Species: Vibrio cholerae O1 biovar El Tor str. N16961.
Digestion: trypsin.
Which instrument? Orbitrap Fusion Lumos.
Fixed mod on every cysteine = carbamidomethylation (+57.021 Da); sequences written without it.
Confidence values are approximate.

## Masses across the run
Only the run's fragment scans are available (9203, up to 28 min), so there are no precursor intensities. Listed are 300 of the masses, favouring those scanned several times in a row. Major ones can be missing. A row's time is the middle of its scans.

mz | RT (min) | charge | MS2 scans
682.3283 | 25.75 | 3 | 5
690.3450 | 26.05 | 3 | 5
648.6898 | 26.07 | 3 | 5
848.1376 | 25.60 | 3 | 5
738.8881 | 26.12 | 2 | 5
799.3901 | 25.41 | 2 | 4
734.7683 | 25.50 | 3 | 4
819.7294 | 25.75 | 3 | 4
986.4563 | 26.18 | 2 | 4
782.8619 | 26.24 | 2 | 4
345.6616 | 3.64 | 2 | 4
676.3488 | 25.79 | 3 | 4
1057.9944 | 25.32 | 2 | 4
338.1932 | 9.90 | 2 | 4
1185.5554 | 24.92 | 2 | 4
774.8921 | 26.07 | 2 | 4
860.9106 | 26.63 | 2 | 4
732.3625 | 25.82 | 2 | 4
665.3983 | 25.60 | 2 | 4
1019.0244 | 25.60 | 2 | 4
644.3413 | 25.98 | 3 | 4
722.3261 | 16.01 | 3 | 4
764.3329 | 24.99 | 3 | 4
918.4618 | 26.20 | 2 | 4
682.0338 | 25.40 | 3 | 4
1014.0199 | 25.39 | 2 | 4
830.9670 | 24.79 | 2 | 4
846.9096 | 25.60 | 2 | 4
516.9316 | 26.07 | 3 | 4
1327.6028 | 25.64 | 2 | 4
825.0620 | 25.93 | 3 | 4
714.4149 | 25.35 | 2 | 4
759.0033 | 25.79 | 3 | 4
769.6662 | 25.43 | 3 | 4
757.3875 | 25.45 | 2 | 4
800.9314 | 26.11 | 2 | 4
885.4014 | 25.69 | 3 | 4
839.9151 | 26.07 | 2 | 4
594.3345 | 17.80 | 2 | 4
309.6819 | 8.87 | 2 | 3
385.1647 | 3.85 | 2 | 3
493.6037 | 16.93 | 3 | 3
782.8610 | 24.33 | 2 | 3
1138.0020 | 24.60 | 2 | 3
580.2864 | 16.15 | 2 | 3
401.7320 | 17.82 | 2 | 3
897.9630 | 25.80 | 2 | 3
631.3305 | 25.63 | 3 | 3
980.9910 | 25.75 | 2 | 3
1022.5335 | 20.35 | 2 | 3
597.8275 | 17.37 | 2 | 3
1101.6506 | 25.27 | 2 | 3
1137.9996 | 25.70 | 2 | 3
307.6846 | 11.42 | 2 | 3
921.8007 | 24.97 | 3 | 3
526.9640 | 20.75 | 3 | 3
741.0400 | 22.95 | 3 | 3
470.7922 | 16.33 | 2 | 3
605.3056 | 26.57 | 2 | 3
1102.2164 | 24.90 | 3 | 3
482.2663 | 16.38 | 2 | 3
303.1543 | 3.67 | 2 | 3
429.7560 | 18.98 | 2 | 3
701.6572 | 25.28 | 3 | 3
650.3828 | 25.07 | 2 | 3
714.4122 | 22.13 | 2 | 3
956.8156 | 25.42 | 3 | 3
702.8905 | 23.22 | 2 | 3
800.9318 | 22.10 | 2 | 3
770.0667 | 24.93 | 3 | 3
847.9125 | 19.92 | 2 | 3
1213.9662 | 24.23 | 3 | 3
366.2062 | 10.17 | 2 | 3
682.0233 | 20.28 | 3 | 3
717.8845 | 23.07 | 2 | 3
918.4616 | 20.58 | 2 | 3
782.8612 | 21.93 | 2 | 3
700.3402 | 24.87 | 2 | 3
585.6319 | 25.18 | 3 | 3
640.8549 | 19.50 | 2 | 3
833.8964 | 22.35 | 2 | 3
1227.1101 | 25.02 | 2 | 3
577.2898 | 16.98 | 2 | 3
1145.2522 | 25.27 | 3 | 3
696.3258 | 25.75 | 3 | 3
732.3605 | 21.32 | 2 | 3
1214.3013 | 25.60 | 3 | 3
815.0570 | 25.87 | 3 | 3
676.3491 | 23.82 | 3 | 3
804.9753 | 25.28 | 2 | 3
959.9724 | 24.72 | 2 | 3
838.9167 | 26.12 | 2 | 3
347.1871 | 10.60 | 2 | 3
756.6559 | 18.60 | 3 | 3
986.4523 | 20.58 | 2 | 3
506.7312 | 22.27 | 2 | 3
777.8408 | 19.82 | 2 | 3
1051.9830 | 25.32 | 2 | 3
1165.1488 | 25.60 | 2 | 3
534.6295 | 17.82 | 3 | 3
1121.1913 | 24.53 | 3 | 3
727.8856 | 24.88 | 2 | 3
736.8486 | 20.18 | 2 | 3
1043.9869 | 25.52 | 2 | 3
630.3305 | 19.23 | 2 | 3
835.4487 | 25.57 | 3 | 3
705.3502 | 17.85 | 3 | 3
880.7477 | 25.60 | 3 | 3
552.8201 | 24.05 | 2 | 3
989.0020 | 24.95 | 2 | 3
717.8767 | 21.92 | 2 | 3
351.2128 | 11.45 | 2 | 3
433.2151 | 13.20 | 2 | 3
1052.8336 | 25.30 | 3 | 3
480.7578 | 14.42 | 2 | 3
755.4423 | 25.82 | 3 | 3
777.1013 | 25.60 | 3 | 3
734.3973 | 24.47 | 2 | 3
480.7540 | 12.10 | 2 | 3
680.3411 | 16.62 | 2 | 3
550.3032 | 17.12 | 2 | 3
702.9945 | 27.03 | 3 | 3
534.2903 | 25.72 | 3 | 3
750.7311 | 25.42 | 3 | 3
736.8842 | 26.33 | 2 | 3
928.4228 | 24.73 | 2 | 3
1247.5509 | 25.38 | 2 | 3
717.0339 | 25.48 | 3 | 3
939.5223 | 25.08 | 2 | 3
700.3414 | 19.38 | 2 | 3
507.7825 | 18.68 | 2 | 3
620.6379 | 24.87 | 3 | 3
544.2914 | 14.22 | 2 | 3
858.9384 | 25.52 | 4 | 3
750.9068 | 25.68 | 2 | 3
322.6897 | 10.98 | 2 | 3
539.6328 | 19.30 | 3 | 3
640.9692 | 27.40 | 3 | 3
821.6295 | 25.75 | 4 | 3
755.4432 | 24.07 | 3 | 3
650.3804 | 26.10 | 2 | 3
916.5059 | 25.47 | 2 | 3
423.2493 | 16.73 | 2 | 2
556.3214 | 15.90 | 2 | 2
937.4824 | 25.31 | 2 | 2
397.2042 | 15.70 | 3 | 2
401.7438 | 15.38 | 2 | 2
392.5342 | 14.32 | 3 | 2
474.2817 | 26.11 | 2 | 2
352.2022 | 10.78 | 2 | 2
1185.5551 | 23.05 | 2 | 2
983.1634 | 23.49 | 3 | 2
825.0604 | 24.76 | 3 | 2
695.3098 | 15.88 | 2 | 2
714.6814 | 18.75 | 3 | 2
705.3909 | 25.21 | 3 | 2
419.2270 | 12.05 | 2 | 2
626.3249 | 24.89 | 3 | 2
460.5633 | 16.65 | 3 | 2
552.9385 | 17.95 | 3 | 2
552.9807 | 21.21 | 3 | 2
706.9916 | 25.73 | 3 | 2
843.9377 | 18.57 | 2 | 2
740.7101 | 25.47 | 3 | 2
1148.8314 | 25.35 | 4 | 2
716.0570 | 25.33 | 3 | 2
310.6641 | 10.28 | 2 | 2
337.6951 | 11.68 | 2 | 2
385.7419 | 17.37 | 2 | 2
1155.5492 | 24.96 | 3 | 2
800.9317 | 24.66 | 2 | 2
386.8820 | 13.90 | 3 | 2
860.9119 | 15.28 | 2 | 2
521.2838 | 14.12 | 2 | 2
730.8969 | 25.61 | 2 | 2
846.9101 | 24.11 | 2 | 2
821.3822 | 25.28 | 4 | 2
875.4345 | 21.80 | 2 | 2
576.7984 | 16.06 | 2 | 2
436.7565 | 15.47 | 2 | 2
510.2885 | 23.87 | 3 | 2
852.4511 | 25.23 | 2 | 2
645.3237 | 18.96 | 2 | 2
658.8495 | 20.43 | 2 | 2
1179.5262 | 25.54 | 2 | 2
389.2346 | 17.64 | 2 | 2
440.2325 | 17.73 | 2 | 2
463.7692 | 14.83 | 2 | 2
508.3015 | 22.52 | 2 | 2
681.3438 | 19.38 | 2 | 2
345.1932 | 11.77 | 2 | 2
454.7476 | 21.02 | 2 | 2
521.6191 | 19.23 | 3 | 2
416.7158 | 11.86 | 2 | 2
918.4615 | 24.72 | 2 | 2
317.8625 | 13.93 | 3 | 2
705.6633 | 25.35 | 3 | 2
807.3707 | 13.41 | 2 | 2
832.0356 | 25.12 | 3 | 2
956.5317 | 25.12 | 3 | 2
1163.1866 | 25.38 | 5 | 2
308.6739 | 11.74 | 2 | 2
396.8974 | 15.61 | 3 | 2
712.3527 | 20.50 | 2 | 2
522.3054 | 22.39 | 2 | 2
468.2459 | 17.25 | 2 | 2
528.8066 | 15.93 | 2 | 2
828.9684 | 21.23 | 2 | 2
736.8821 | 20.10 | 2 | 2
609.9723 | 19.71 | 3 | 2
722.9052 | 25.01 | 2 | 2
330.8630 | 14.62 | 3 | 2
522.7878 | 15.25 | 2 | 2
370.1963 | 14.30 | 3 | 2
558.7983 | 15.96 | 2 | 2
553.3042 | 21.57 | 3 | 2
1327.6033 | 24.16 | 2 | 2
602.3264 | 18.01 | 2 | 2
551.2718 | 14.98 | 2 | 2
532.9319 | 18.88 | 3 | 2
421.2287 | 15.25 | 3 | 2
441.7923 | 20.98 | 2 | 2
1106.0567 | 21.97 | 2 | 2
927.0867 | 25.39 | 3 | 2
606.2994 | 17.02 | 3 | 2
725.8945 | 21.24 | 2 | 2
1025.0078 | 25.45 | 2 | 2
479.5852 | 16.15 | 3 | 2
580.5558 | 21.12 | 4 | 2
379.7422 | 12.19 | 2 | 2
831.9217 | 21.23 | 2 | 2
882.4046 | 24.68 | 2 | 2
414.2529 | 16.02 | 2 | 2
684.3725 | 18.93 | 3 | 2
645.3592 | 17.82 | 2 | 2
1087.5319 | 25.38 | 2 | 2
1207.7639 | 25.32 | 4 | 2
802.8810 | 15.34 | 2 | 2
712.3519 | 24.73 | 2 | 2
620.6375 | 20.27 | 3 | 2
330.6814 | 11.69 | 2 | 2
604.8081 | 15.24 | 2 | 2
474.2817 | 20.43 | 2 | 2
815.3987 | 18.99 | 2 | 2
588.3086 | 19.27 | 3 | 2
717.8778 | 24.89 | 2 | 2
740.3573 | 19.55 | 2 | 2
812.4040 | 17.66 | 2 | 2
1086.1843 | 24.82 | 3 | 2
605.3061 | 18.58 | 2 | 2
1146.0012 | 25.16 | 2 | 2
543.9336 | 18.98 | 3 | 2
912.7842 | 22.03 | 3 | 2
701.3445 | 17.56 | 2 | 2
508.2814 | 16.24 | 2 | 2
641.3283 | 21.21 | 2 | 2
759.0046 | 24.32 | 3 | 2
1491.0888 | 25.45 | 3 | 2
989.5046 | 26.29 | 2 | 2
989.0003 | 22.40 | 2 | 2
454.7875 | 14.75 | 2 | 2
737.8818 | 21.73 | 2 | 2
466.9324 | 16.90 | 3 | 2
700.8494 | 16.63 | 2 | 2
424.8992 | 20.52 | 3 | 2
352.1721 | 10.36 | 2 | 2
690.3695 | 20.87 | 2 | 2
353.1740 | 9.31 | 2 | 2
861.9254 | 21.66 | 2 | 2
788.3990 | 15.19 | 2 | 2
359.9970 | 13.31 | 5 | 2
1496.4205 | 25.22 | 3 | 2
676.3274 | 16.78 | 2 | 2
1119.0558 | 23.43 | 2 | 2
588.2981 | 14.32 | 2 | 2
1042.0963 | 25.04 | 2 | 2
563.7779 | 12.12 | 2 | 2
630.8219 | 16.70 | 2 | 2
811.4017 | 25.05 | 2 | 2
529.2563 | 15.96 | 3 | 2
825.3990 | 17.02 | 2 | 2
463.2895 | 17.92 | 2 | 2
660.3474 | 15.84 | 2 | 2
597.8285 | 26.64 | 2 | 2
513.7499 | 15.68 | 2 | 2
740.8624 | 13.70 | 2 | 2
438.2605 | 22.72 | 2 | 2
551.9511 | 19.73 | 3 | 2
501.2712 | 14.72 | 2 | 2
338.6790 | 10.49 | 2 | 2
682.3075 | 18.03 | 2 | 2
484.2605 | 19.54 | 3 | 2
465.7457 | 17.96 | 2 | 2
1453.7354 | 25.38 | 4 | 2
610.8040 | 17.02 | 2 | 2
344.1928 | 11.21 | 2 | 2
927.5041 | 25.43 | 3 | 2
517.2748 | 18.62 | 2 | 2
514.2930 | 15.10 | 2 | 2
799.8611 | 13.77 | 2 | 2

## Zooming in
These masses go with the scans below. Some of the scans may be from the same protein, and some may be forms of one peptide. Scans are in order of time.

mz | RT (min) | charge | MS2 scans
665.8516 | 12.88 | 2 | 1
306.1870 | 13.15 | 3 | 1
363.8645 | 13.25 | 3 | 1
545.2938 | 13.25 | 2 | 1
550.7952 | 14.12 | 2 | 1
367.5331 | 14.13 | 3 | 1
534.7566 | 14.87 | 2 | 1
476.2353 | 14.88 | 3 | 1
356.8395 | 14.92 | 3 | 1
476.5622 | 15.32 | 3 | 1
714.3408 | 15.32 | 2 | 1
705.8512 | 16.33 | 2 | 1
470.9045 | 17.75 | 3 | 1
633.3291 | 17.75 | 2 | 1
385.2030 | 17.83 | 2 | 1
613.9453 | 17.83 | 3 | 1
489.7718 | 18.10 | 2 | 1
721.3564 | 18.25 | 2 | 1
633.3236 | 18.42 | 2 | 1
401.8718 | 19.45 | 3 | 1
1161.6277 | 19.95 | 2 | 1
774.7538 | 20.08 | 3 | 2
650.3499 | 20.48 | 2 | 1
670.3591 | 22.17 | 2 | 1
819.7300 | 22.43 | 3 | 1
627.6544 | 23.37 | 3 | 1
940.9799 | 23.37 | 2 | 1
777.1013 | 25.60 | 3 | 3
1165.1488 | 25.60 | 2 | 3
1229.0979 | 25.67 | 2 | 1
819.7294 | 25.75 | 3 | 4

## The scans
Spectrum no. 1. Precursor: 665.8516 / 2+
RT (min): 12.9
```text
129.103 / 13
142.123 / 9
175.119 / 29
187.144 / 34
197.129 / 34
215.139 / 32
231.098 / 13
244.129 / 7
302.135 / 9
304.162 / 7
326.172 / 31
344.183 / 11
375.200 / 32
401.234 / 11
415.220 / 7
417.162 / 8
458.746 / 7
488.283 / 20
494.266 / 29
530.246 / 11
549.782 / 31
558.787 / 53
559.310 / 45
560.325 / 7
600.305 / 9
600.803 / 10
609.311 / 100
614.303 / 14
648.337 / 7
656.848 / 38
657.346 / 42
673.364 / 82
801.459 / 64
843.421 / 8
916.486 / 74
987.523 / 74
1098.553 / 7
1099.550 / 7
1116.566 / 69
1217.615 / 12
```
Suggested sequence: LTEADKNAIAER [0.99]
Source protein: Cytochrome c5 (VC_0168, Q9KVH8)
Peak assignments:
609.311,y11 2+
673.364,y6
987.523,y9
916.486,y8
1116.566,y10
801.459,y7
558.787,y10 2+
657.346,precursor-NH3 2+
656.848,precursor-H2O 2+
187.144,a2
197.129,b2-H2O
215.139,b2
375.200,y3
549.782,y10-H2O 2+
326.172,b3-H2O
494.266,y9 2+
175.119,y1
488.283,y4
231.098,TE internal
1217.615,y11
344.183,b3
401.234,y7 2+
530.246,b5
600.803,y11-NH3 2+
600.305,y11-H2O 2+
302.135,TEA internal
843.421,b8
417.162,TEAD internal
458.746,y8 2+
1099.550,y10-NH3
244.129,DK internal
304.162,y2
1098.553,y10-H2O
415.220,b4

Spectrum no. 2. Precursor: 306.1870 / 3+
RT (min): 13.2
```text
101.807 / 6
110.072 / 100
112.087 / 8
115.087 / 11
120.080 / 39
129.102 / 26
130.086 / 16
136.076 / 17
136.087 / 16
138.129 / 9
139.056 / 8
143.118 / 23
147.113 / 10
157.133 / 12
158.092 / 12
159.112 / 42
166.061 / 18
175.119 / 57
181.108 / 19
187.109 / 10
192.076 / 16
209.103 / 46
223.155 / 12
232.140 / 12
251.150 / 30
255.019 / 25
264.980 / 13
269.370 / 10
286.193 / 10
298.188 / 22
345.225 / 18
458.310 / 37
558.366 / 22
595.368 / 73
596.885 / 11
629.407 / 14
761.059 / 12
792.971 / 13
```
Suggested sequence: IAHHLIGR [0.99]
Source protein: RNA polymerase sigma factor FliA (fliA, Q9KQD4)
Peak assignments:
110.072,imm(H)
595.368,y5
175.119,y1
209.103,AH internal
458.310,y4
251.150,HL internal
298.188,y5 2+
181.108,AH-CO internal
345.225,y3
223.155,HL-CO internal
158.092,y1-NH3
232.140,y2
157.133,a2
112.087,imm(R-NH3)

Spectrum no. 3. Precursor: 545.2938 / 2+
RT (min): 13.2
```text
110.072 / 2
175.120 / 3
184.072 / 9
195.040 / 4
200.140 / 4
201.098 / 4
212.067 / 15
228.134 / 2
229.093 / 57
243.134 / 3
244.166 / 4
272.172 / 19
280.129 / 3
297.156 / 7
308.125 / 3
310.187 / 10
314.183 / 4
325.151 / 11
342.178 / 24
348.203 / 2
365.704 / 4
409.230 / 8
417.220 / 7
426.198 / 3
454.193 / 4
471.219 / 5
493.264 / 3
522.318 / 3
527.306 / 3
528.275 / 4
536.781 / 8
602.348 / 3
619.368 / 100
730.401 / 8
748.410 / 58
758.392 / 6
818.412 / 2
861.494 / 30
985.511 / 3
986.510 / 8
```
Suggested sequence: NNIEPIHPR [0.99]
Source protein: Lipoprotein, putative (VC_2298, Q9KPR8)
Peak assignments:
619.368,y5
748.410,y6
229.093,b2
861.494,y7
342.178,b3
272.172,y2
212.067,b2-NH3
325.151,b3-NH3
310.187,y5 2+
730.401,y6-H2O
409.230,y3
536.781,precursor-NH3 2+
471.219,b4
201.098,a2
365.704,y6-H2O 2+
454.193,b4-NH3
314.183,a3
200.140,NI-CO internal
175.120,y1
522.318,y4
243.134,IE internal
348.203,PIH internal
228.134,NI internal
110.072,imm(H)
818.412,b7

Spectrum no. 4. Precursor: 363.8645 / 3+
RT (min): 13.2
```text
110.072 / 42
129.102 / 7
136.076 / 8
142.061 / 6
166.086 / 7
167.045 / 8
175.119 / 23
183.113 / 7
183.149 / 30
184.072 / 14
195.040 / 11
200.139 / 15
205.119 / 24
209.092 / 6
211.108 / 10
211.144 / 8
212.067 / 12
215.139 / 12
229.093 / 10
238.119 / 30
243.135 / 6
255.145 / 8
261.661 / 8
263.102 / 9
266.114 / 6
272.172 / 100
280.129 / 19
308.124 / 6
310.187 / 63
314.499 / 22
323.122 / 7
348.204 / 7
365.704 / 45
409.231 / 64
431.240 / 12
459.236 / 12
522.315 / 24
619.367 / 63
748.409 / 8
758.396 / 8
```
Same neutral mass as scan 3, in a different charge state and at about the same time. The peaks in common include that scan's b2, y1, y2, y3, y4, y5, y5 2+ and y6.
Suggested sequence: NNIEPIHPR [0.99]
Source protein: Lipoprotein, putative (VC_2298, Q9KPR8)
Peak assignments:
272.172,y2
409.231,y3
310.187,y5 2+
619.367,y5
365.704,y6-H2O 2+
110.072,imm(H)
183.149,PI-CO internal
522.315,y4
205.119,y3 2+
175.119,y1
212.067,b2-NH3
215.139,IE-CO internal
229.093,b2
748.409,y6
211.144,PI internal
255.145,y2-NH3
261.661,y4 2+
348.204,PIH internal
243.135,IE internal

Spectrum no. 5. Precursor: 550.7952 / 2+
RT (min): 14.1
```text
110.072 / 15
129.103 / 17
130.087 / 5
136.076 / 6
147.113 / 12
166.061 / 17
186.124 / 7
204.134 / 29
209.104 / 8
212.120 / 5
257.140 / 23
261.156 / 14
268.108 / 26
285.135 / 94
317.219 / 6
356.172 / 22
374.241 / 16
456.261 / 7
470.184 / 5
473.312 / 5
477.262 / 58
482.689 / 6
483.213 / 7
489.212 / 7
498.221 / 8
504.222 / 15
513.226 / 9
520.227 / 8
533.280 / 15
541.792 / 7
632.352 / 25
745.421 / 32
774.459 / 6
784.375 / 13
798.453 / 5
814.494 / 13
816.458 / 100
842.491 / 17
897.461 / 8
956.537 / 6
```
Suggested sequence: FHAGTNVGIGK [0.99]
Source protein: Large ribosomal subunit protein bL27 (rpmA, Q9KUS9)
Peak assignments:
816.458,y9
285.135,b2
477.262,y10 2+
745.421,y8
204.134,y2
257.140,a2
356.172,b3
129.103,y1-H2O
374.241,y4
110.072,imm(H)
784.375,b8
147.113,y1
897.461,b9
209.104,HA internal
541.792,precursor-H2O 2+
186.124,y2-H2O
317.219,y3
798.453,y9-H2O
473.312,y5
130.087,y1-NH3

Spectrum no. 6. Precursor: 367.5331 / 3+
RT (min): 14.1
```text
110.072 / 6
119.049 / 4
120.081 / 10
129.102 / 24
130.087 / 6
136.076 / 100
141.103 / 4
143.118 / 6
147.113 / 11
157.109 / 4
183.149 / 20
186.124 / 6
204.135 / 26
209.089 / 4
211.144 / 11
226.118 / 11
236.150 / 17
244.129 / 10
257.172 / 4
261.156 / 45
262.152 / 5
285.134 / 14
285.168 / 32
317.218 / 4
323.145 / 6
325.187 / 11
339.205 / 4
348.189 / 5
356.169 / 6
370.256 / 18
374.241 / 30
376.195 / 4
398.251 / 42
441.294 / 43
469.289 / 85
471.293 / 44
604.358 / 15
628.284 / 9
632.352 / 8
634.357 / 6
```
Same neutral mass as scan 5, at another charge and at about the same time. Shared peaks include scan 5's b2, b3, y1, y2, y3 and y4.
Suggested sequence: FHAGTNVGIGK [0.99]
Source protein: Large ribosomal subunit protein bL27 (rpmA, Q9KUS9)
Peak assignments:
374.241,y4
204.135,y2
129.102,y1-H2O
285.134,b2
147.113,y1
120.081,imm(F)
628.284,b6
130.087,y1-NH3
186.124,y2-H2O
110.072,imm(H)
356.169,b3
317.218,y3
Probably co-isolated: RQLAYPINK [z=3] - y2 261.156, b2 285.168, b3 398.251, b4 469.289, y4 471.293, b5 632.352, y5 634.357

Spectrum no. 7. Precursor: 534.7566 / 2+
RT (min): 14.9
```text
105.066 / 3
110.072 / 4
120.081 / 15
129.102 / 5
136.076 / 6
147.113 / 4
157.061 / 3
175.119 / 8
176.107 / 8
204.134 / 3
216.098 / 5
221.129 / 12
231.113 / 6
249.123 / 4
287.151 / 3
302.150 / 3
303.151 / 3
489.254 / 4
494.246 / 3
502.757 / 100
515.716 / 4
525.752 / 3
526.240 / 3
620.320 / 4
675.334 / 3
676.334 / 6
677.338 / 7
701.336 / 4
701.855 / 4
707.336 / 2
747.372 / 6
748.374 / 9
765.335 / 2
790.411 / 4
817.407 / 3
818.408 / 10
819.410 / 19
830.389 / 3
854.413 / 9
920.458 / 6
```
Suggested sequence: FRM[Oxidation]EWQR [0.90]
Source protein: Lipoprotein (VC_0688, Q9KU41)
Peak assignments:
502.757,precursor-CH4SO 2+
120.081,imm(F)
175.119,y1
701.336,y5-CH4SO
489.254,y3
526.240,precursor-NH3 2+
525.752,precursor-H2O 2+
830.389,b6-CH4SO
287.151,b2-NH3
765.335,y5

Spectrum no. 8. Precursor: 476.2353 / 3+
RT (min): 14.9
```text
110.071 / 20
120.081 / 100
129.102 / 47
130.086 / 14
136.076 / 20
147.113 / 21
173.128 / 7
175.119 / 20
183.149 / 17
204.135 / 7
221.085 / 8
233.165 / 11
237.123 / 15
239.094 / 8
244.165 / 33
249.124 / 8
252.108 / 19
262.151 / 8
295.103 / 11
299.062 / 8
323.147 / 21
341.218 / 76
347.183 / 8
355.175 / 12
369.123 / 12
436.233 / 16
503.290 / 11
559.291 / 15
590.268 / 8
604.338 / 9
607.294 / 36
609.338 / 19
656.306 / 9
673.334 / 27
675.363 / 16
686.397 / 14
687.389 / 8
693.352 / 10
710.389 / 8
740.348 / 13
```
Suggested sequence: NHALNGFNAM[Oxidation]PPK [0.99]
Source protein: Cytochrome c5 (VC_0168, Q9KVH8)
Peak assignments:
120.081,imm(F)
341.218,y3
129.102,y1-H2O
607.294,b6
244.165,y2
673.334,y6
147.113,y1
323.147,b3
110.071,imm(H)
609.338,y6-CH4SO
252.108,b2
436.233,b4
559.291,y5
130.086,y1-NH3
656.306,y6-NH3
590.268,b6-NH3

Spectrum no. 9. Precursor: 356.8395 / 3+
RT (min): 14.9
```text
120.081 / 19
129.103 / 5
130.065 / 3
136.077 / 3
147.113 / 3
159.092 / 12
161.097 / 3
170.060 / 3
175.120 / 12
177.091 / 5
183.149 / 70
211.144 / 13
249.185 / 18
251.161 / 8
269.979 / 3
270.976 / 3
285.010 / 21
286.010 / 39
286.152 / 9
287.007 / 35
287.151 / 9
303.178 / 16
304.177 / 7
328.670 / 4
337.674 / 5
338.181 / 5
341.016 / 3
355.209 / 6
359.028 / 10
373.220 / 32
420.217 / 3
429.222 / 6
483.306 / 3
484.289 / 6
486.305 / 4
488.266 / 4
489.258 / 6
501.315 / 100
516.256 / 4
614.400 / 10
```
Suggested sequence: FRM[Oxidation]EWQR [0.99]
Source protein: Lipoprotein (VC_0688, Q9KU41)
Peak assignments:
120.081,imm(F)
303.178,y2
159.092,imm(W)
175.120,y1
287.151,b2-NH3
286.152,y2-NH3
304.177,b2
489.258,y3
516.256,b4-CH4SO

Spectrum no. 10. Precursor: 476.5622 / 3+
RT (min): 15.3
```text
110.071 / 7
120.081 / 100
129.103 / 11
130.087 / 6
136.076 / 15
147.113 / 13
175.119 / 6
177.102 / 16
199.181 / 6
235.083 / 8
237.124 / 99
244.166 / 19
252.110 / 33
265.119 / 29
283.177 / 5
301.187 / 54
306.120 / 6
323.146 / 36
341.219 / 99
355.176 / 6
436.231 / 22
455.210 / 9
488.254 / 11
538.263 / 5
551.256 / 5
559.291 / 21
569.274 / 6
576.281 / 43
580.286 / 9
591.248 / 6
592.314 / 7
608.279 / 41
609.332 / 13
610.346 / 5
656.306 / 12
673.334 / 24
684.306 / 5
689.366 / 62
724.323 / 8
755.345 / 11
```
Compared with scan 8, this peptide measures about 0.98 Da heavier. Shared peaks include that scan's b2, b3, b4, y1, y2, y3, y5 and y6. Shifted by that mass: scan 8's b6 to 608.279.
Suggested sequence: NHALN[Deamidated]GFNAM[Oxidation]PPK [0.98]
Source protein: Cytochrome c5 (VC_0168, Q9KVH8)
Peak assignments:
120.081,imm(F)
341.219,y3
608.279,b6
323.146,b3
252.110,b2
673.334,y6
436.231,b4
559.291,y5
244.166,y2
147.113,y1
609.332,y6-CH4SO
656.306,y6-NH3
488.254,y4
755.345,b7
129.103,y1-H2O
580.286,a6
235.083,b2-NH3
110.071,imm(H)
306.120,b3-NH3
591.248,b6-NH3
130.087,y1-NH3
551.256,b5

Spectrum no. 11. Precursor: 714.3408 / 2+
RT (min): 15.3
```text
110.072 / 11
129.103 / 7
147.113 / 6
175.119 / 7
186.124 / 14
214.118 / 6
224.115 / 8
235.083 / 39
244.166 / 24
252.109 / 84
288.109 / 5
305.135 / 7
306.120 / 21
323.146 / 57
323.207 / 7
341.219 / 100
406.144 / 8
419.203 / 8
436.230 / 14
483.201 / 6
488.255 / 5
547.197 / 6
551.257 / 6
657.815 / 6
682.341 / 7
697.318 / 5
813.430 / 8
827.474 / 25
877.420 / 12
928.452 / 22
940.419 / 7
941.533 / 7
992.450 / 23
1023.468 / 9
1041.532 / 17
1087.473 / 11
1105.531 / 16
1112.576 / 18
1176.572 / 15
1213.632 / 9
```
The same neutral mass as scan 10, in a different charge state and at about the same time. Shared peaks include that scan's b2, b3, b4, b5, y1, y2, y3 and y4.
Suggested sequence: NHALN[Deamidated]GFNAM[Oxidation]PPK [0.99]
Source protein: Cytochrome c5 (VC_0168, Q9KVH8)
Peak assignments:
341.219,y3
252.109,b2
323.146,b3
235.083,b2-NH3
244.166,y2
992.450,y9
928.452,y9-CH4SO
306.120,b3-NH3
1112.576,y11-CH4SO
1041.532,y10-CH4SO
1105.531,y10
1176.572,y11
436.230,b4
877.420,y8
110.072,imm(H)
1023.468,b10-CH4SO
813.430,y8-CH4SO
224.115,a2
419.203,b4-NH3
305.135,b3-H2O
323.207,y3-H2O
129.103,y1-H2O
940.419,b9
682.341,precursor-CH4SO 2+
551.257,b5
147.113,y1
488.255,y4

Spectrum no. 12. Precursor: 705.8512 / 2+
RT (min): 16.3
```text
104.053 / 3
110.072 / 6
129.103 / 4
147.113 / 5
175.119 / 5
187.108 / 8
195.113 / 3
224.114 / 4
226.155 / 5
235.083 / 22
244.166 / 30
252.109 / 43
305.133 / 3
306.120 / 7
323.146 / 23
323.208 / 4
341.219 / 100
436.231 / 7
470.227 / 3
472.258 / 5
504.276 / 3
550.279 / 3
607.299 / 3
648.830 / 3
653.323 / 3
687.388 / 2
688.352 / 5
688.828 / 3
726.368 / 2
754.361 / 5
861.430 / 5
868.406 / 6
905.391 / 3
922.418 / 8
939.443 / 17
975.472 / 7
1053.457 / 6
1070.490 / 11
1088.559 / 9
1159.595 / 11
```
Relative to scan 8, the neutral mass is about 16.00 Da lighter. Shared peaks include that scan's b2, b3, b4, b6, y1, y2 and y3.
Suggested sequence: NHALNGFNAMPPK [0.99]
Source protein: Cytochrome c5 (VC_0168, Q9KVH8)
Peak assignments:
341.219,y3
252.109,b2
244.166,y2
323.146,b3
235.083,b2-NH3
939.443,b9
1070.490,b10
1159.595,y11
1088.559,y10
922.418,b9-NH3
975.472,y9
306.120,b3-NH3
436.231,b4
868.406,b8
110.072,imm(H)
1053.457,b10-NH3
754.361,b7
147.113,y1
226.155,y2-H2O
472.258,y4
861.430,y8
323.208,y3-H2O
129.103,y1-H2O
224.114,a2
470.227,b9 2+
305.133,b3-H2O
607.299,b6
550.279,b5
104.053,imm(M)
195.113,PP internal
648.830,y12 2+
726.368,a7

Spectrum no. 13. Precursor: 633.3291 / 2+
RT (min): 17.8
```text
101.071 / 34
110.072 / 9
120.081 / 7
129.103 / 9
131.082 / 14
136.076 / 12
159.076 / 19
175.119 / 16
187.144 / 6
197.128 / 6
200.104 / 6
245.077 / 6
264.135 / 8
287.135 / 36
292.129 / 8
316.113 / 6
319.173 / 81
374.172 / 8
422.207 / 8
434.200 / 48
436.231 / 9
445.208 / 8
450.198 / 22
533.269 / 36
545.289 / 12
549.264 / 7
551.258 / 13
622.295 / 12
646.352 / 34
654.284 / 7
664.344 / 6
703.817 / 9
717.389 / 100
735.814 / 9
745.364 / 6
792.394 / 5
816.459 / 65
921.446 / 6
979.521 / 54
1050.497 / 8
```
Suggested sequence: SAQYVALVDSGR [0.99]
Source protein: Lipoprotein, putative (VC_2298, Q9KPR8)
Peak assignments:
717.389,y7
319.173,y3
816.459,y8
979.521,y9
434.200,y4
287.135,b3
533.269,y5
646.352,y6
101.071,imm(Q)
450.198,b4
159.076,b2
175.119,y1
131.082,a2
545.289,y10-H2O 2+
136.076,imm(Y)
292.129,QY internal
264.135,QY-CO internal
422.207,a4
549.264,b5
200.104,AQ internal

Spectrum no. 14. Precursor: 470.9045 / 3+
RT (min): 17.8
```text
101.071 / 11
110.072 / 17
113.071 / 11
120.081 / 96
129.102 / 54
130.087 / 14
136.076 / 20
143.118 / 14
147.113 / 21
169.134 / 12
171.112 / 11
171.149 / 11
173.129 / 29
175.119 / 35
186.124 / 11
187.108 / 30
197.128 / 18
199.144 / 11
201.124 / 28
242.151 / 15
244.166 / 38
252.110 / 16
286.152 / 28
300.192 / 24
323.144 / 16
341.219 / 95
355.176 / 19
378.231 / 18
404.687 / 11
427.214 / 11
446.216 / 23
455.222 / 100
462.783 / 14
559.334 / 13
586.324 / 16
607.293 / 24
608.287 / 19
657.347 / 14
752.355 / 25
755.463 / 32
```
The same neutral mass as scan 12, at another charge. The peaks in common include that scan's b2, b3, b6, y1, y2 and y3.
Suggested sequence: NHALNGFNAMPPK [0.99]
Source protein: Cytochrome c5 (VC_0168, Q9KVH8)
Peak assignments:
120.081,imm(F)
341.219,y3
129.102,y1-H2O
244.166,y2
607.293,b6
147.113,y1
110.072,imm(H)
323.144,b3
252.110,b2
657.347,y6
130.087,y1-NH3
171.112,y3 2+

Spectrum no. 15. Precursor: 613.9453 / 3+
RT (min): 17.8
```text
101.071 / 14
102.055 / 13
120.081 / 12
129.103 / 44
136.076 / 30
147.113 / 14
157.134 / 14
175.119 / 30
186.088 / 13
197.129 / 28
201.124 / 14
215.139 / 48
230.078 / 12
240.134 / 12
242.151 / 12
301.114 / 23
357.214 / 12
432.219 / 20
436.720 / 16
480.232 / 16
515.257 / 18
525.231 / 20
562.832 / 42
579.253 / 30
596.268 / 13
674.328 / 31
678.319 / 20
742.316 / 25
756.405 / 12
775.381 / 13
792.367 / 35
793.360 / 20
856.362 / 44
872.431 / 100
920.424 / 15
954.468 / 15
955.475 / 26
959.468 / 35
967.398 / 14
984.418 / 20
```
Suggested sequence: EIANDAELQNYM[Oxidation]QER [0.90]
Source protein: Lipoprotein, putative (VC_2298, Q9KPR8)
Peak assignments:
215.139,a2
856.362,y6
792.367,y6-CH4SO
579.253,y4
175.119,y1
136.076,imm(Y)
742.316,y5
301.114,AND internal
432.219,y3
525.231,b5-H2O
678.319,y5-CH4SO
984.418,y7
515.257,y4-CH4SO
920.424,y7-CH4SO
967.398,y7-NH3
101.071,imm(Q)
596.268,b6-H2O
102.055,a1
Probably co-isolated: VGLSPTPCLER [z=2] - b4 357.214, y5 674.328, y6 775.381, y7 872.431

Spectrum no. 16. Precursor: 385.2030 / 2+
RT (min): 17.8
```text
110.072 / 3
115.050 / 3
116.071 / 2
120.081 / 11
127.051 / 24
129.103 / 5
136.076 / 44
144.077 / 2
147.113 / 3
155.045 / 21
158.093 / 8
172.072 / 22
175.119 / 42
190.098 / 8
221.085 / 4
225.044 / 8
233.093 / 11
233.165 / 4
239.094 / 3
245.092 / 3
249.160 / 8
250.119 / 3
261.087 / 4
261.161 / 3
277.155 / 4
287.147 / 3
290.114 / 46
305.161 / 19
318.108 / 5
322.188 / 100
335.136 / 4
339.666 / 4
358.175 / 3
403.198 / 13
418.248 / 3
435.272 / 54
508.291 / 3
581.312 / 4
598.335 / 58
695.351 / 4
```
Suggested sequence: no confident match

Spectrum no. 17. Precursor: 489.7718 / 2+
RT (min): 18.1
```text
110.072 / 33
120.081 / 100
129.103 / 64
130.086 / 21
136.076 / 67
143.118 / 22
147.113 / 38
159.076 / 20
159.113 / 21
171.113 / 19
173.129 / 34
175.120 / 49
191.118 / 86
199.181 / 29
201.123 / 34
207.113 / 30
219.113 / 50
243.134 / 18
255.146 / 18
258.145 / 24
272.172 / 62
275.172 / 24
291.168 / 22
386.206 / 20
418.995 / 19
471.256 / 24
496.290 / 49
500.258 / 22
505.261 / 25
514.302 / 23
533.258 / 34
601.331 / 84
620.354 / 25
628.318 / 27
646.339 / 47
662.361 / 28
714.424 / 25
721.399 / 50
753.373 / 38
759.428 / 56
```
Suggested sequence: SAVTFAINR [0.99]
Source protein: diguanylate cyclase (VC_A0165, Q9KN01)
Peak assignments:
120.081,imm(F)
721.399,y6
175.120,y1
620.354,y5
258.145,b3
159.076,b2

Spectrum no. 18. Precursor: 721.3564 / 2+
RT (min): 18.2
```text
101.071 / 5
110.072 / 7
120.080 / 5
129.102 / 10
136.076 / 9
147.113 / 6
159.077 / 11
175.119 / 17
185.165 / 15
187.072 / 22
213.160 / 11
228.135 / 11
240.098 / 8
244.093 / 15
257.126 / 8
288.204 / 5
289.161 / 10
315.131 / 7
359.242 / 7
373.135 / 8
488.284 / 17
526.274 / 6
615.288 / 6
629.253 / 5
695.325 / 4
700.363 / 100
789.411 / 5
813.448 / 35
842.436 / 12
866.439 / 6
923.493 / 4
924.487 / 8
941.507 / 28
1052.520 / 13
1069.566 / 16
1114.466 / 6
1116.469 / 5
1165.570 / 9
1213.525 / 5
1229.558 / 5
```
Suggested sequence: DAGEQQLPDEALR [0.90]
Source protein: Ribosomal RNA small subunit methyltransferase I (rsmI, Q9KUD9)
Peak assignments:
700.363,y6
813.448,y7
941.507,y8
187.072,b2
488.284,y4
175.119,y1
1069.566,y9
244.093,b3
159.077,a2
257.126,QQ internal
373.135,b4
924.487,y8-NH3
359.242,y3
315.131,GEQ internal
629.253,b6
101.071,imm(Q)
288.204,y2
923.493,y8-H2O

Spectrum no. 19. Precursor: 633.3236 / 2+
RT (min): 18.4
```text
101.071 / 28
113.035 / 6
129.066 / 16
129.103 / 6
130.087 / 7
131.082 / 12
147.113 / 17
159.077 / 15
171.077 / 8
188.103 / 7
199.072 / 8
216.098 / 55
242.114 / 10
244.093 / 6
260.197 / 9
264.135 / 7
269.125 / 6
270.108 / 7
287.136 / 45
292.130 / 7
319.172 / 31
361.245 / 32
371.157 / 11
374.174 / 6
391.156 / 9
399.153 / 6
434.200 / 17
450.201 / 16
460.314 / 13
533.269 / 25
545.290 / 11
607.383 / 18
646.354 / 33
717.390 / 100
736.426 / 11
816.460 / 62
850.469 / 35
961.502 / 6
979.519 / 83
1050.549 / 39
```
Same precursor as scan 13. The peaks in common include that scan's b4, y3, y4, y5, y6, y7, y8 and y9.
Suggested sequence: SAQYVALVDSGR [0.90]
Source protein: Lipoprotein, putative (VC_2298, Q9KPR8)
Peak assignments:
717.390,y7
979.519,y9
816.460,y8
287.136,b3
646.354,y6
319.172,y3
101.071,imm(Q)
533.269,y5
434.200,y4
450.201,b4
159.077,b2
131.082,a2
545.290,y10-H2O 2+
264.135,QY-CO internal
270.108,b3-NH3
292.130,QY internal
269.125,b3-H2O
Probably co-isolated: TNAENEFVTIK [z=2] - y1 147.113, b2 216.098, y2 260.197, y3 361.245, y4 460.314, y5 607.383, y6 736.426, y7 850.469, y9 1050.549

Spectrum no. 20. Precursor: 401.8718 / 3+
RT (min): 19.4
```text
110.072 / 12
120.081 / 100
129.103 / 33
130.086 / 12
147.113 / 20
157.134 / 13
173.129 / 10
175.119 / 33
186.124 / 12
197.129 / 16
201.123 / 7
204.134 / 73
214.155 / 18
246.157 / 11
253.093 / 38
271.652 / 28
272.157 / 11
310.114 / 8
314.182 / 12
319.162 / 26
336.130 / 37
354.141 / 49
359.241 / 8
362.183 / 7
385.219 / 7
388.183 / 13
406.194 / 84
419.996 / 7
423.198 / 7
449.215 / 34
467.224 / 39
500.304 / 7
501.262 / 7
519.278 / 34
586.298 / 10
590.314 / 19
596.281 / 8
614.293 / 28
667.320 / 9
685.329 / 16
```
Suggested sequence: DHTLFALSDGK [0.99]
Source protein: Large ribosomal subunit protein bL27 (rpmA, Q9KUS9)
Peak assignments:
120.081,imm(F)
406.194,y4
204.134,y2
354.141,b3
467.224,b4
253.093,b2
336.130,b3-H2O
449.215,b4-H2O
519.278,y5
129.103,y1-H2O
614.293,b5
319.162,y3
147.113,y1
590.314,y6
685.329,b6
388.183,y4-H2O
130.086,y1-NH3
186.124,y2-H2O
110.072,imm(H)
173.129,LS-CO internal
586.298,a5
667.320,b6-H2O
596.281,b5-H2O
201.123,LS internal
501.262,y5-H2O

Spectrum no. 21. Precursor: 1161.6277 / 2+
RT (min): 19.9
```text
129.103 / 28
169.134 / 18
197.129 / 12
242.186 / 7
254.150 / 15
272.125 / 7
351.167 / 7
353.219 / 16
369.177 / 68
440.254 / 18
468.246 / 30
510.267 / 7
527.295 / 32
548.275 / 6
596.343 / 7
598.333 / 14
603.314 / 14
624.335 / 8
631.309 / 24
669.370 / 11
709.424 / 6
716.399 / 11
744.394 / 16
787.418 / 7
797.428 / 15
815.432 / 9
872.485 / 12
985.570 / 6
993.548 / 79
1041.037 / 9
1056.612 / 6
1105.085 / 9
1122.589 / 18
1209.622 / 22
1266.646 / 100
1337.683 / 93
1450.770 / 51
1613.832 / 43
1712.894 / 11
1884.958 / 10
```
Suggested sequence: IKPVGDVYLAGSEPVQAAPTGPR [0.99]
Source protein: Cytochrome c5 (VC_0168, Q9KVH8)
Peak assignments:
1266.646,y13
1337.683,y14
993.548,y10
369.177,PVGD internal
1450.770,y15
1613.832,y16
527.295,y5
468.246,PVGDV internal
631.309,PVGDVY internal
1209.622,y12
169.134,PV-CO internal
1122.589,y11
797.428,y8
254.150,PVG internal
598.333,y6
197.129,PV internal
872.485,b8
1712.894,y17
669.370,y7
1884.958,y19
1041.037,y21 2+
1105.085,y22 2+
510.267,y5-NH3
272.125,VGD internal
242.186,b2
1056.612,b10
985.570,b9
709.424,b7

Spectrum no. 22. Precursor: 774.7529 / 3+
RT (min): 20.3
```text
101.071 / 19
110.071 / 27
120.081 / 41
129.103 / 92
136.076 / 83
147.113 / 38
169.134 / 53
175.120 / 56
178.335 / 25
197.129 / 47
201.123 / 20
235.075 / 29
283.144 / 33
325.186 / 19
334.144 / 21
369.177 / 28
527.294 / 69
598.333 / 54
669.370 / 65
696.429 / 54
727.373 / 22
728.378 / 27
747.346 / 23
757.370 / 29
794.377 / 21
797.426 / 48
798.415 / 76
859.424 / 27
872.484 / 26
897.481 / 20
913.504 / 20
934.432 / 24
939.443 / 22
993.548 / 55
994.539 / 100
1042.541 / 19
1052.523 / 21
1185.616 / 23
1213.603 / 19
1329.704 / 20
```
Same neutral mass as scan 21, in a different charge state and at about the same time. The peaks in common include scan 21's b8, y5, y6, y7, y8 and y10.
Suggested sequence: IKPVGDVYLAGSEPVQAAPTGPR [0.90]
Source protein: Cytochrome c5 (VC_0168, Q9KVH8)
Peak assignments:
136.076,imm(Y)
798.415,y16-H2O 2+
527.294,y5
669.370,y7
175.120,y1
993.548,y10
598.333,y6
797.426,y8
369.177,PVGD internal
872.484,b8
1329.704,b13
101.071,imm(Q)
325.186,PVQ internal

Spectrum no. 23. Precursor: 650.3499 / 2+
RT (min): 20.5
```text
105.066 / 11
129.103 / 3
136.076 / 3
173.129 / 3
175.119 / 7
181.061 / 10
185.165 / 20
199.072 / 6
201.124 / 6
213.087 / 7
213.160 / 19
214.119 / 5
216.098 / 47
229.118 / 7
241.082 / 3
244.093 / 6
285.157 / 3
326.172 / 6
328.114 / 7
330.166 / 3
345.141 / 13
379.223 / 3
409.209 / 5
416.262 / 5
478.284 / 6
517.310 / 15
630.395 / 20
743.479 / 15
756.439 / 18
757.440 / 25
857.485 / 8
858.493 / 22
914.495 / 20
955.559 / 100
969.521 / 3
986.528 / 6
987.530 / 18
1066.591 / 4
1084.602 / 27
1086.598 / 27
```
Suggested sequence: SQEPDILTAAVR [0.99]
Source protein: Flagellar biosynthesis protein FlhA (flhA, Q9KQD1)
Peak assignments:
955.559,y9
216.098,b2
1084.602,y10
630.395,y6
743.479,y7
517.310,y5
345.141,b3
229.118,DI internal
175.119,y1
328.114,b3-NH3
213.087,PD internal
201.124,DI-CO internal
199.072,b2-NH3
478.284,y9 2+
326.172,PDI internal
416.262,y4
1066.591,y10-H2O

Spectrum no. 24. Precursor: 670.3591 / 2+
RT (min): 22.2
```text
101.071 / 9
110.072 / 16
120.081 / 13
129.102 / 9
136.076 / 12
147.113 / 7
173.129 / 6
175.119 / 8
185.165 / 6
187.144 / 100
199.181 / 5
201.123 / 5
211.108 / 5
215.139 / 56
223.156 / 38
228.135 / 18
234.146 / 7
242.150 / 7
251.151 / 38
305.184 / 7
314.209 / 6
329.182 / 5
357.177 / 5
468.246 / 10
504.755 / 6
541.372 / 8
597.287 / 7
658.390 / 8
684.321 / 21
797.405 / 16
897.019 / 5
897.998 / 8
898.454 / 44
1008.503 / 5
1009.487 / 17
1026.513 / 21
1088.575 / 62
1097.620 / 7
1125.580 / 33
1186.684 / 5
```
Suggested sequence: TIVQTLSEYASK [0.99]
Source protein: Flagellar biosynthesis protein FlhA (flhA, Q9KQD1)
Peak assignments:
187.144,a2
215.139,b2
898.454,y8
1125.580,y10
684.321,y6
1026.513,y9
228.135,VQ internal
1009.487,y9-NH3
797.405,y7
136.076,imm(Y)
468.246,y4
101.071,imm(Q)
129.102,y1-H2O
597.287,y5
305.184,y3
147.113,y1
234.146,y2
504.755,y9-H2O 2+
173.129,LS-CO internal
314.209,b3
329.182,VQT internal
201.123,LS internal
1008.503,y9-H2O

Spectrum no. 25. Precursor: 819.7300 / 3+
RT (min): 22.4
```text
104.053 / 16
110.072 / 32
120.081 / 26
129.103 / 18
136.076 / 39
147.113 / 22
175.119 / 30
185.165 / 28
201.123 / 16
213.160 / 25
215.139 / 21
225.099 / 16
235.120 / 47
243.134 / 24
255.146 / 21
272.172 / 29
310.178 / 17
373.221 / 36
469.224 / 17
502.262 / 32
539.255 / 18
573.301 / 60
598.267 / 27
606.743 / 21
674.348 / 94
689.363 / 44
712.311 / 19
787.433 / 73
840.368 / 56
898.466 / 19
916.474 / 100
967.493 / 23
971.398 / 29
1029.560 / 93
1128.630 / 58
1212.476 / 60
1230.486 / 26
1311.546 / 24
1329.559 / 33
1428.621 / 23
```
Suggested sequence: HSIMENQMDGSVVLEITAETPR [0.99]
Source protein: Lipoprotein, putative (VC_2298, Q9KPR8)
Peak assignments:
916.474,y8
674.348,y6
1029.560,y9
787.433,y7
1212.476,b11-H2O
573.301,y5
1128.630,y10
840.368,b7
373.221,y3
1329.559,b12
110.072,imm(H)
502.262,y4
175.119,y1
272.172,y2
185.165,VL-CO internal
598.267,b5
1230.486,b11
213.160,VL internal
243.134,LE internal
1311.546,b12-H2O
1428.621,b13
606.743,b11-H2O 2+
215.139,IT internal
255.146,y2-NH3
898.466,y8-H2O
712.311,b6
469.224,b4
104.053,imm(M)
201.123,SI internal
225.099,b2

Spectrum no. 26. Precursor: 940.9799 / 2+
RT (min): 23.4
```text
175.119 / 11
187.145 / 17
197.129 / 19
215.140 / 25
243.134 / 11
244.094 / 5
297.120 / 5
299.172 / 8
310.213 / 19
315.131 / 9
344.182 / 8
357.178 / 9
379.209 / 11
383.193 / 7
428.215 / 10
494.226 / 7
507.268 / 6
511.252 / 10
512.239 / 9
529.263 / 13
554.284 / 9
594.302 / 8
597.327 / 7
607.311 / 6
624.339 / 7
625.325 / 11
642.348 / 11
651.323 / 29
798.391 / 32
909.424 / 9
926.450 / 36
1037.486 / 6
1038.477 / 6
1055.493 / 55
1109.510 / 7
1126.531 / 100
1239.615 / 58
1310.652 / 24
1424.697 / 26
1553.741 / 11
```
Suggested sequence: ITLENALAEQFGSQGFR [0.99]
Source protein: Lipoprotein, putative (VC_2298, Q9KPR8)
Peak assignments:
1126.531,y10
1239.615,y11
1055.493,y9
926.450,y8
798.391,y7
651.323,y6
1424.697,y13
215.140,b2
1310.652,y12
197.129,b2-H2O
310.213,b3-H2O
187.145,a2
379.209,y3
1553.741,y14
642.348,b6
625.325,b6-NH3
243.134,LE internal
175.119,y1
428.215,LENA internal
357.178,LEN internal
909.424,y8-NH3
315.131,ENA internal
554.284,b5-NH3
344.182,TLE internal
594.302,y5
299.172,NAL internal
1109.510,y10-NH3
624.339,b6-H2O
507.268,y4
1037.486,y9-H2O
244.094,EN internal
297.120,ENA-H2O internal

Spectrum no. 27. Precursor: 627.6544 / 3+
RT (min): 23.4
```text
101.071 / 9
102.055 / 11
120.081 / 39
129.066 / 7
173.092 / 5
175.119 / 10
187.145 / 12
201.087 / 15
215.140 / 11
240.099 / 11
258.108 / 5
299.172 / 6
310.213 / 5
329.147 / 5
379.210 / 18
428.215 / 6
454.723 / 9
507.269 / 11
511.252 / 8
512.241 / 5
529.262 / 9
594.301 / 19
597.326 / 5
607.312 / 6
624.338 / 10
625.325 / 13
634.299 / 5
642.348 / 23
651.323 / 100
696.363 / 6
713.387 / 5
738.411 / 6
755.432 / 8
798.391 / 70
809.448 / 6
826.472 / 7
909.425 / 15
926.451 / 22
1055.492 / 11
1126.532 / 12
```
The same neutral mass as scan 26, in a different charge state and at about the same time. Shared peaks include scan 26's y3, y4, y5, y6, y7, y8, y9 and y10.
Suggested sequence: ITLENALAEQFGSQGFR [0.99]
Source protein: Lipoprotein, putative (VC_2298, Q9KPR8)
Peak assignments:
651.323,y6
798.391,y7
120.081,imm(F)
642.348,b6
926.451,y8
594.301,y5
379.210,y3
909.425,y8-NH3
201.087,AE internal
625.325,b6-NH3
1126.532,y10
187.145,a2
507.269,y4
240.099,EQ-H2O internal
102.055,imm(E)
1055.492,y9
215.140,b2
624.338,b6-H2O
175.119,y1
454.723,y8-H2O 2+
101.071,imm(Q)
755.432,b7
826.472,b8
428.215,LENA internal
738.411,b7-NH3
809.448,b8-NH3
299.172,NAL internal
310.213,b3-H2O
634.299,y6-NH3
173.092,AE-CO internal
329.147,AEQ internal
258.108,EQ internal

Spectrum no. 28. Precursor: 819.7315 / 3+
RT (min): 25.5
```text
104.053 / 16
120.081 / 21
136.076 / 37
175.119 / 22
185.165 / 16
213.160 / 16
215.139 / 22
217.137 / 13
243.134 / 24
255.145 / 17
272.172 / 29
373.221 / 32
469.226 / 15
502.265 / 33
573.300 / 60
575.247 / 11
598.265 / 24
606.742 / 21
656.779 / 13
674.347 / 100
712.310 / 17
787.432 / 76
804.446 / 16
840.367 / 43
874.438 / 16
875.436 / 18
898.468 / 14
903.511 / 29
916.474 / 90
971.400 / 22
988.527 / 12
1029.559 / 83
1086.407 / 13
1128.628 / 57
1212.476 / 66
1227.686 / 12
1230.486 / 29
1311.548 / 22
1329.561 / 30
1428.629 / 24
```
The same precursor as scan 25, but 3 min later. Shared peaks include that scan's y3, y4, y5, y6, y7, y8, y9 and y10.
Suggested sequence: HSIMENQMDGSVVLEITAETPR [0.99]
Source protein: Lipoprotein, putative (VC_2298, Q9KPR8)
Peak assignments:
674.347,y6
916.474,y8
1029.559,y9
787.432,y7
1212.476,b11-H2O
573.300,y5
1128.628,y10
840.367,b7
502.265,y4
373.221,y3
1329.561,b12
1230.486,b11
272.172,y2
598.265,b5
1428.629,b13
243.134,LE internal
1311.548,b12-H2O
215.139,IT internal
971.400,b8
175.119,y1
606.742,b11-H2O 2+
255.145,y2-NH3
712.310,b6
185.165,VL-CO internal
104.053,imm(M)
213.160,VL internal
469.226,b4
898.468,y8-H2O
1227.686,y11

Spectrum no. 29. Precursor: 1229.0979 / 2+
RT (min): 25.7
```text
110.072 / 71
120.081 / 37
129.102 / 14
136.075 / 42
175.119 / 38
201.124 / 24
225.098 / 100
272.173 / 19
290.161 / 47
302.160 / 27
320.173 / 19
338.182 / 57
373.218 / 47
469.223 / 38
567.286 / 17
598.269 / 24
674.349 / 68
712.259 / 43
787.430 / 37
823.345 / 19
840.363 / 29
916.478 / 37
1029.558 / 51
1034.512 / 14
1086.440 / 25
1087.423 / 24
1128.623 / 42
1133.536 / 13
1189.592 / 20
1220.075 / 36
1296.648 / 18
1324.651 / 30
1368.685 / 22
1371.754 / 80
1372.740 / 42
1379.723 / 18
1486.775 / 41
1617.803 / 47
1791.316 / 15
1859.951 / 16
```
The same neutral mass as scan 28, at another charge and at about the same time. Recurring here: that scan's y1, y2, y3, y6, y7, y8, y9 and y10.
Suggested sequence: HSIMENQMDGSVVLEITAETPR [0.90]
Source protein: Lipoprotein, putative (VC_2298, Q9KPR8)
Peak assignments:
225.098,b2
1371.754,y13
110.072,imm(H)
674.349,y6
338.182,b3
1029.558,y9
373.218,y3
1617.803,y15
1128.623,y10
1486.775,y14
469.223,b4
175.119,y1
916.478,y8
787.430,y7
1220.075,precursor-H2O 2+
840.363,b7
1086.440,b9
598.269,b5
201.124,SI internal
272.173,y2
320.173,b3-H2O
823.345,b7-NH3
1859.951,y17
1133.536,b21-NH3 2+

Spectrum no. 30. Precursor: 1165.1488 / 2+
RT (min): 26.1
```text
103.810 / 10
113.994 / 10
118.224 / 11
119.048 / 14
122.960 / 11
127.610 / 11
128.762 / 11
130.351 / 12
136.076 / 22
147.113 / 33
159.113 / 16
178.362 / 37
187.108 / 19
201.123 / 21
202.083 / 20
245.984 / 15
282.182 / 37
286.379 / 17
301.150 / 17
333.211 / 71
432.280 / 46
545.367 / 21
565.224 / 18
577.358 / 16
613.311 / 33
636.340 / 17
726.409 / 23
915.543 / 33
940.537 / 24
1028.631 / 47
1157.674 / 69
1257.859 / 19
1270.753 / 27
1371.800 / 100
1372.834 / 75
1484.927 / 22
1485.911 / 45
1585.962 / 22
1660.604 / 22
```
Suggested sequence: LSVNSENTITLEIQELLVSVK [0.99]
Source protein: Lipoprotein, putative (VC_2298, Q9KPR8)
Peak assignments:
1371.800,y12
333.211,y3
1157.674,y10
1028.631,y9
432.280,y4
282.182,b3-H2O
915.543,y8
147.113,y1
1270.753,y11
1585.962,y14
201.123,b2
545.367,y5
202.083,NS internal
187.108,SV internal
301.150,SVN internal
159.113,SV-CO internal

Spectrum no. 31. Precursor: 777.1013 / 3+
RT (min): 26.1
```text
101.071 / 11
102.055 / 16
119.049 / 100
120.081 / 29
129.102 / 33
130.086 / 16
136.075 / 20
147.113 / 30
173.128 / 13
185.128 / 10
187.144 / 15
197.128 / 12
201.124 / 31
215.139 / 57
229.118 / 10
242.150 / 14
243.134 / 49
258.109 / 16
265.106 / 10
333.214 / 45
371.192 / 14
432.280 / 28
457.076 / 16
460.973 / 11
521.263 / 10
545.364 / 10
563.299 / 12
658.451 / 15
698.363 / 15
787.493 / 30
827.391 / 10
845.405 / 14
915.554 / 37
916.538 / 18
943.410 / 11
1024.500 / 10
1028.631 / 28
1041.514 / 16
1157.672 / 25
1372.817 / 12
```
The same neutral mass as scan 30, at another charge and at about the same time. Recurring here: that scan's b2, y1, y3, y4, y5, y8, y9 and y10.
Suggested sequence: LSVNSENTITLEIQELLVSVK [0.99]
Source protein: Lipoprotein, putative (VC_2298, Q9KPR8)
Peak assignments:
333.214,y3
915.554,y8
129.102,y1-H2O
201.124,b2
147.113,y1
787.493,y7
432.280,y4
1028.631,y9
1157.672,y10
1041.514,b10-H2O
102.055,imm(E)
130.086,y1-NH3
658.451,y6
371.192,EIQ internal
845.405,b8
173.128,a2
101.071,imm(Q)
827.391,b8-H2O
545.364,y5

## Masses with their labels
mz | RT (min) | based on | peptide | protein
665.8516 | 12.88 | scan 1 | LTEADKNAIAER | Cytochrome c5 (Q9KVH8)
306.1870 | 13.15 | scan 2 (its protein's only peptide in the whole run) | IAHHLIGR | fliA (rests on one peptide)
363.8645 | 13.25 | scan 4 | NNIEPIHPR | Lipoprotein, putative (Q9KPR8)
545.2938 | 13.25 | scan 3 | NNIEPIHPR | Lipoprotein, putative (Q9KPR8)
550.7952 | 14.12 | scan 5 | FHAGTNVGIGK | rpmA
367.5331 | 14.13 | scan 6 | FHAGTNVGIGK | rpmA
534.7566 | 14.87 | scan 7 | FRM[Oxidation]EWQR | Lipoprotein (Q9KU41)
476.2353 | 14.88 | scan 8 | NHALNGFNAM[Oxidation]PPK | Cytochrome c5 (Q9KVH8)
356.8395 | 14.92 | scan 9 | FRM[Oxidation]EWQR | Lipoprotein (Q9KU41)
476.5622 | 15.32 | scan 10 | NHALN[Deamidated]GFNAM[Oxidation]PPK | Cytochrome c5 (Q9KVH8)
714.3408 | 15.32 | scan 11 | NHALN[Deamidated]GFNAM[Oxidation]PPK | Cytochrome c5 (Q9KVH8)
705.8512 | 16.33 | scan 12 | NHALNGFNAMPPK | Cytochrome c5 (Q9KVH8)
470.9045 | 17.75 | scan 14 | NHALNGFNAMPPK | Cytochrome c5 (Q9KVH8)
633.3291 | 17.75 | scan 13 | SAQYVALVDSGR | Lipoprotein, putative (Q9KPR8)
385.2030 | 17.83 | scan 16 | unknown | -
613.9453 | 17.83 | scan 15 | EIANDAELQNYM[Oxidation]QER | Lipoprotein, putative (Q9KPR8)
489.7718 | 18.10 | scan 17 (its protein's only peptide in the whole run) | SAVTFAINR | diguanylate cyclase (Q9KN01) (rests on one peptide)
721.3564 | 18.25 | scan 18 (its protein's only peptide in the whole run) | DAGEQQLPDEALR | rsmI (rests on one peptide)
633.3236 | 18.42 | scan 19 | SAQYVALVDSGR | Lipoprotein, putative (Q9KPR8)
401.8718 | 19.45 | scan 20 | DHTLFALSDGK | rpmA
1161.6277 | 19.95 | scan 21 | IKPVGDVYLAGSEPVQAAPTGPR | Cytochrome c5 (Q9KVH8)
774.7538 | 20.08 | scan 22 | IKPVGDVYLAGSEPVQAAPTGPR | Cytochrome c5 (Q9KVH8)
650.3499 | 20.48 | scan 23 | SQEPDILTAAVR | flhA
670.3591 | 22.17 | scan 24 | TIVQTLSEYASK | flhA
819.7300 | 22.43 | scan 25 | HSIMENQMDGSVVLEITAETPR | Lipoprotein, putative (Q9KPR8)
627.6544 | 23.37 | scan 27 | ITLENALAEQFGSQGFR | Lipoprotein, putative (Q9KPR8)
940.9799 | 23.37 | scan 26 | ITLENALAEQFGSQGFR | Lipoprotein, putative (Q9KPR8)
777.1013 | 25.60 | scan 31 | LSVNSENTITLEIQELLVSVK | Lipoprotein, putative (Q9KPR8)
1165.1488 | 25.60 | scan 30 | LSVNSENTITLEIQELLVSVK | Lipoprotein, putative (Q9KPR8)
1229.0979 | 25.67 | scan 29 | HSIMENQMDGSVVLEITAETPR | Lipoprotein, putative (Q9KPR8)
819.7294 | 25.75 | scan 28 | HSIMENQMDGSVVLEITAETPR | Lipoprotein, putative (Q9KPR8)

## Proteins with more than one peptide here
- Scans 1, 8, 10, 11, 12, 14, 21 and 22: 3 peptides of Cytochrome c5 (VC_0168, Q9KVH8). These scans cover residues 24-58 and 101-113 of its 135 residues.
- Scans 3, 4, 13, 15, 19, 25, 26, 27, 28, 29, 30 and 31: 6 peptides of Lipoprotein, putative (VC_2298, Q9KPR8). These scans cover residues 67-87, 92-151 and 189-203 of its 206 residues.
- Scans 5, 6 and 20: 2 peptides of Large ribosomal subunit protein bL27 (rpmA, Q9KUS9). These scans cover residues 45-66 of its 86 residues.
- Scans 23 and 24: 2 peptides of Flagellar biosynthesis protein FlhA (flhA, Q9KQD1). These scans cover residues 558-581 of its 697 residues.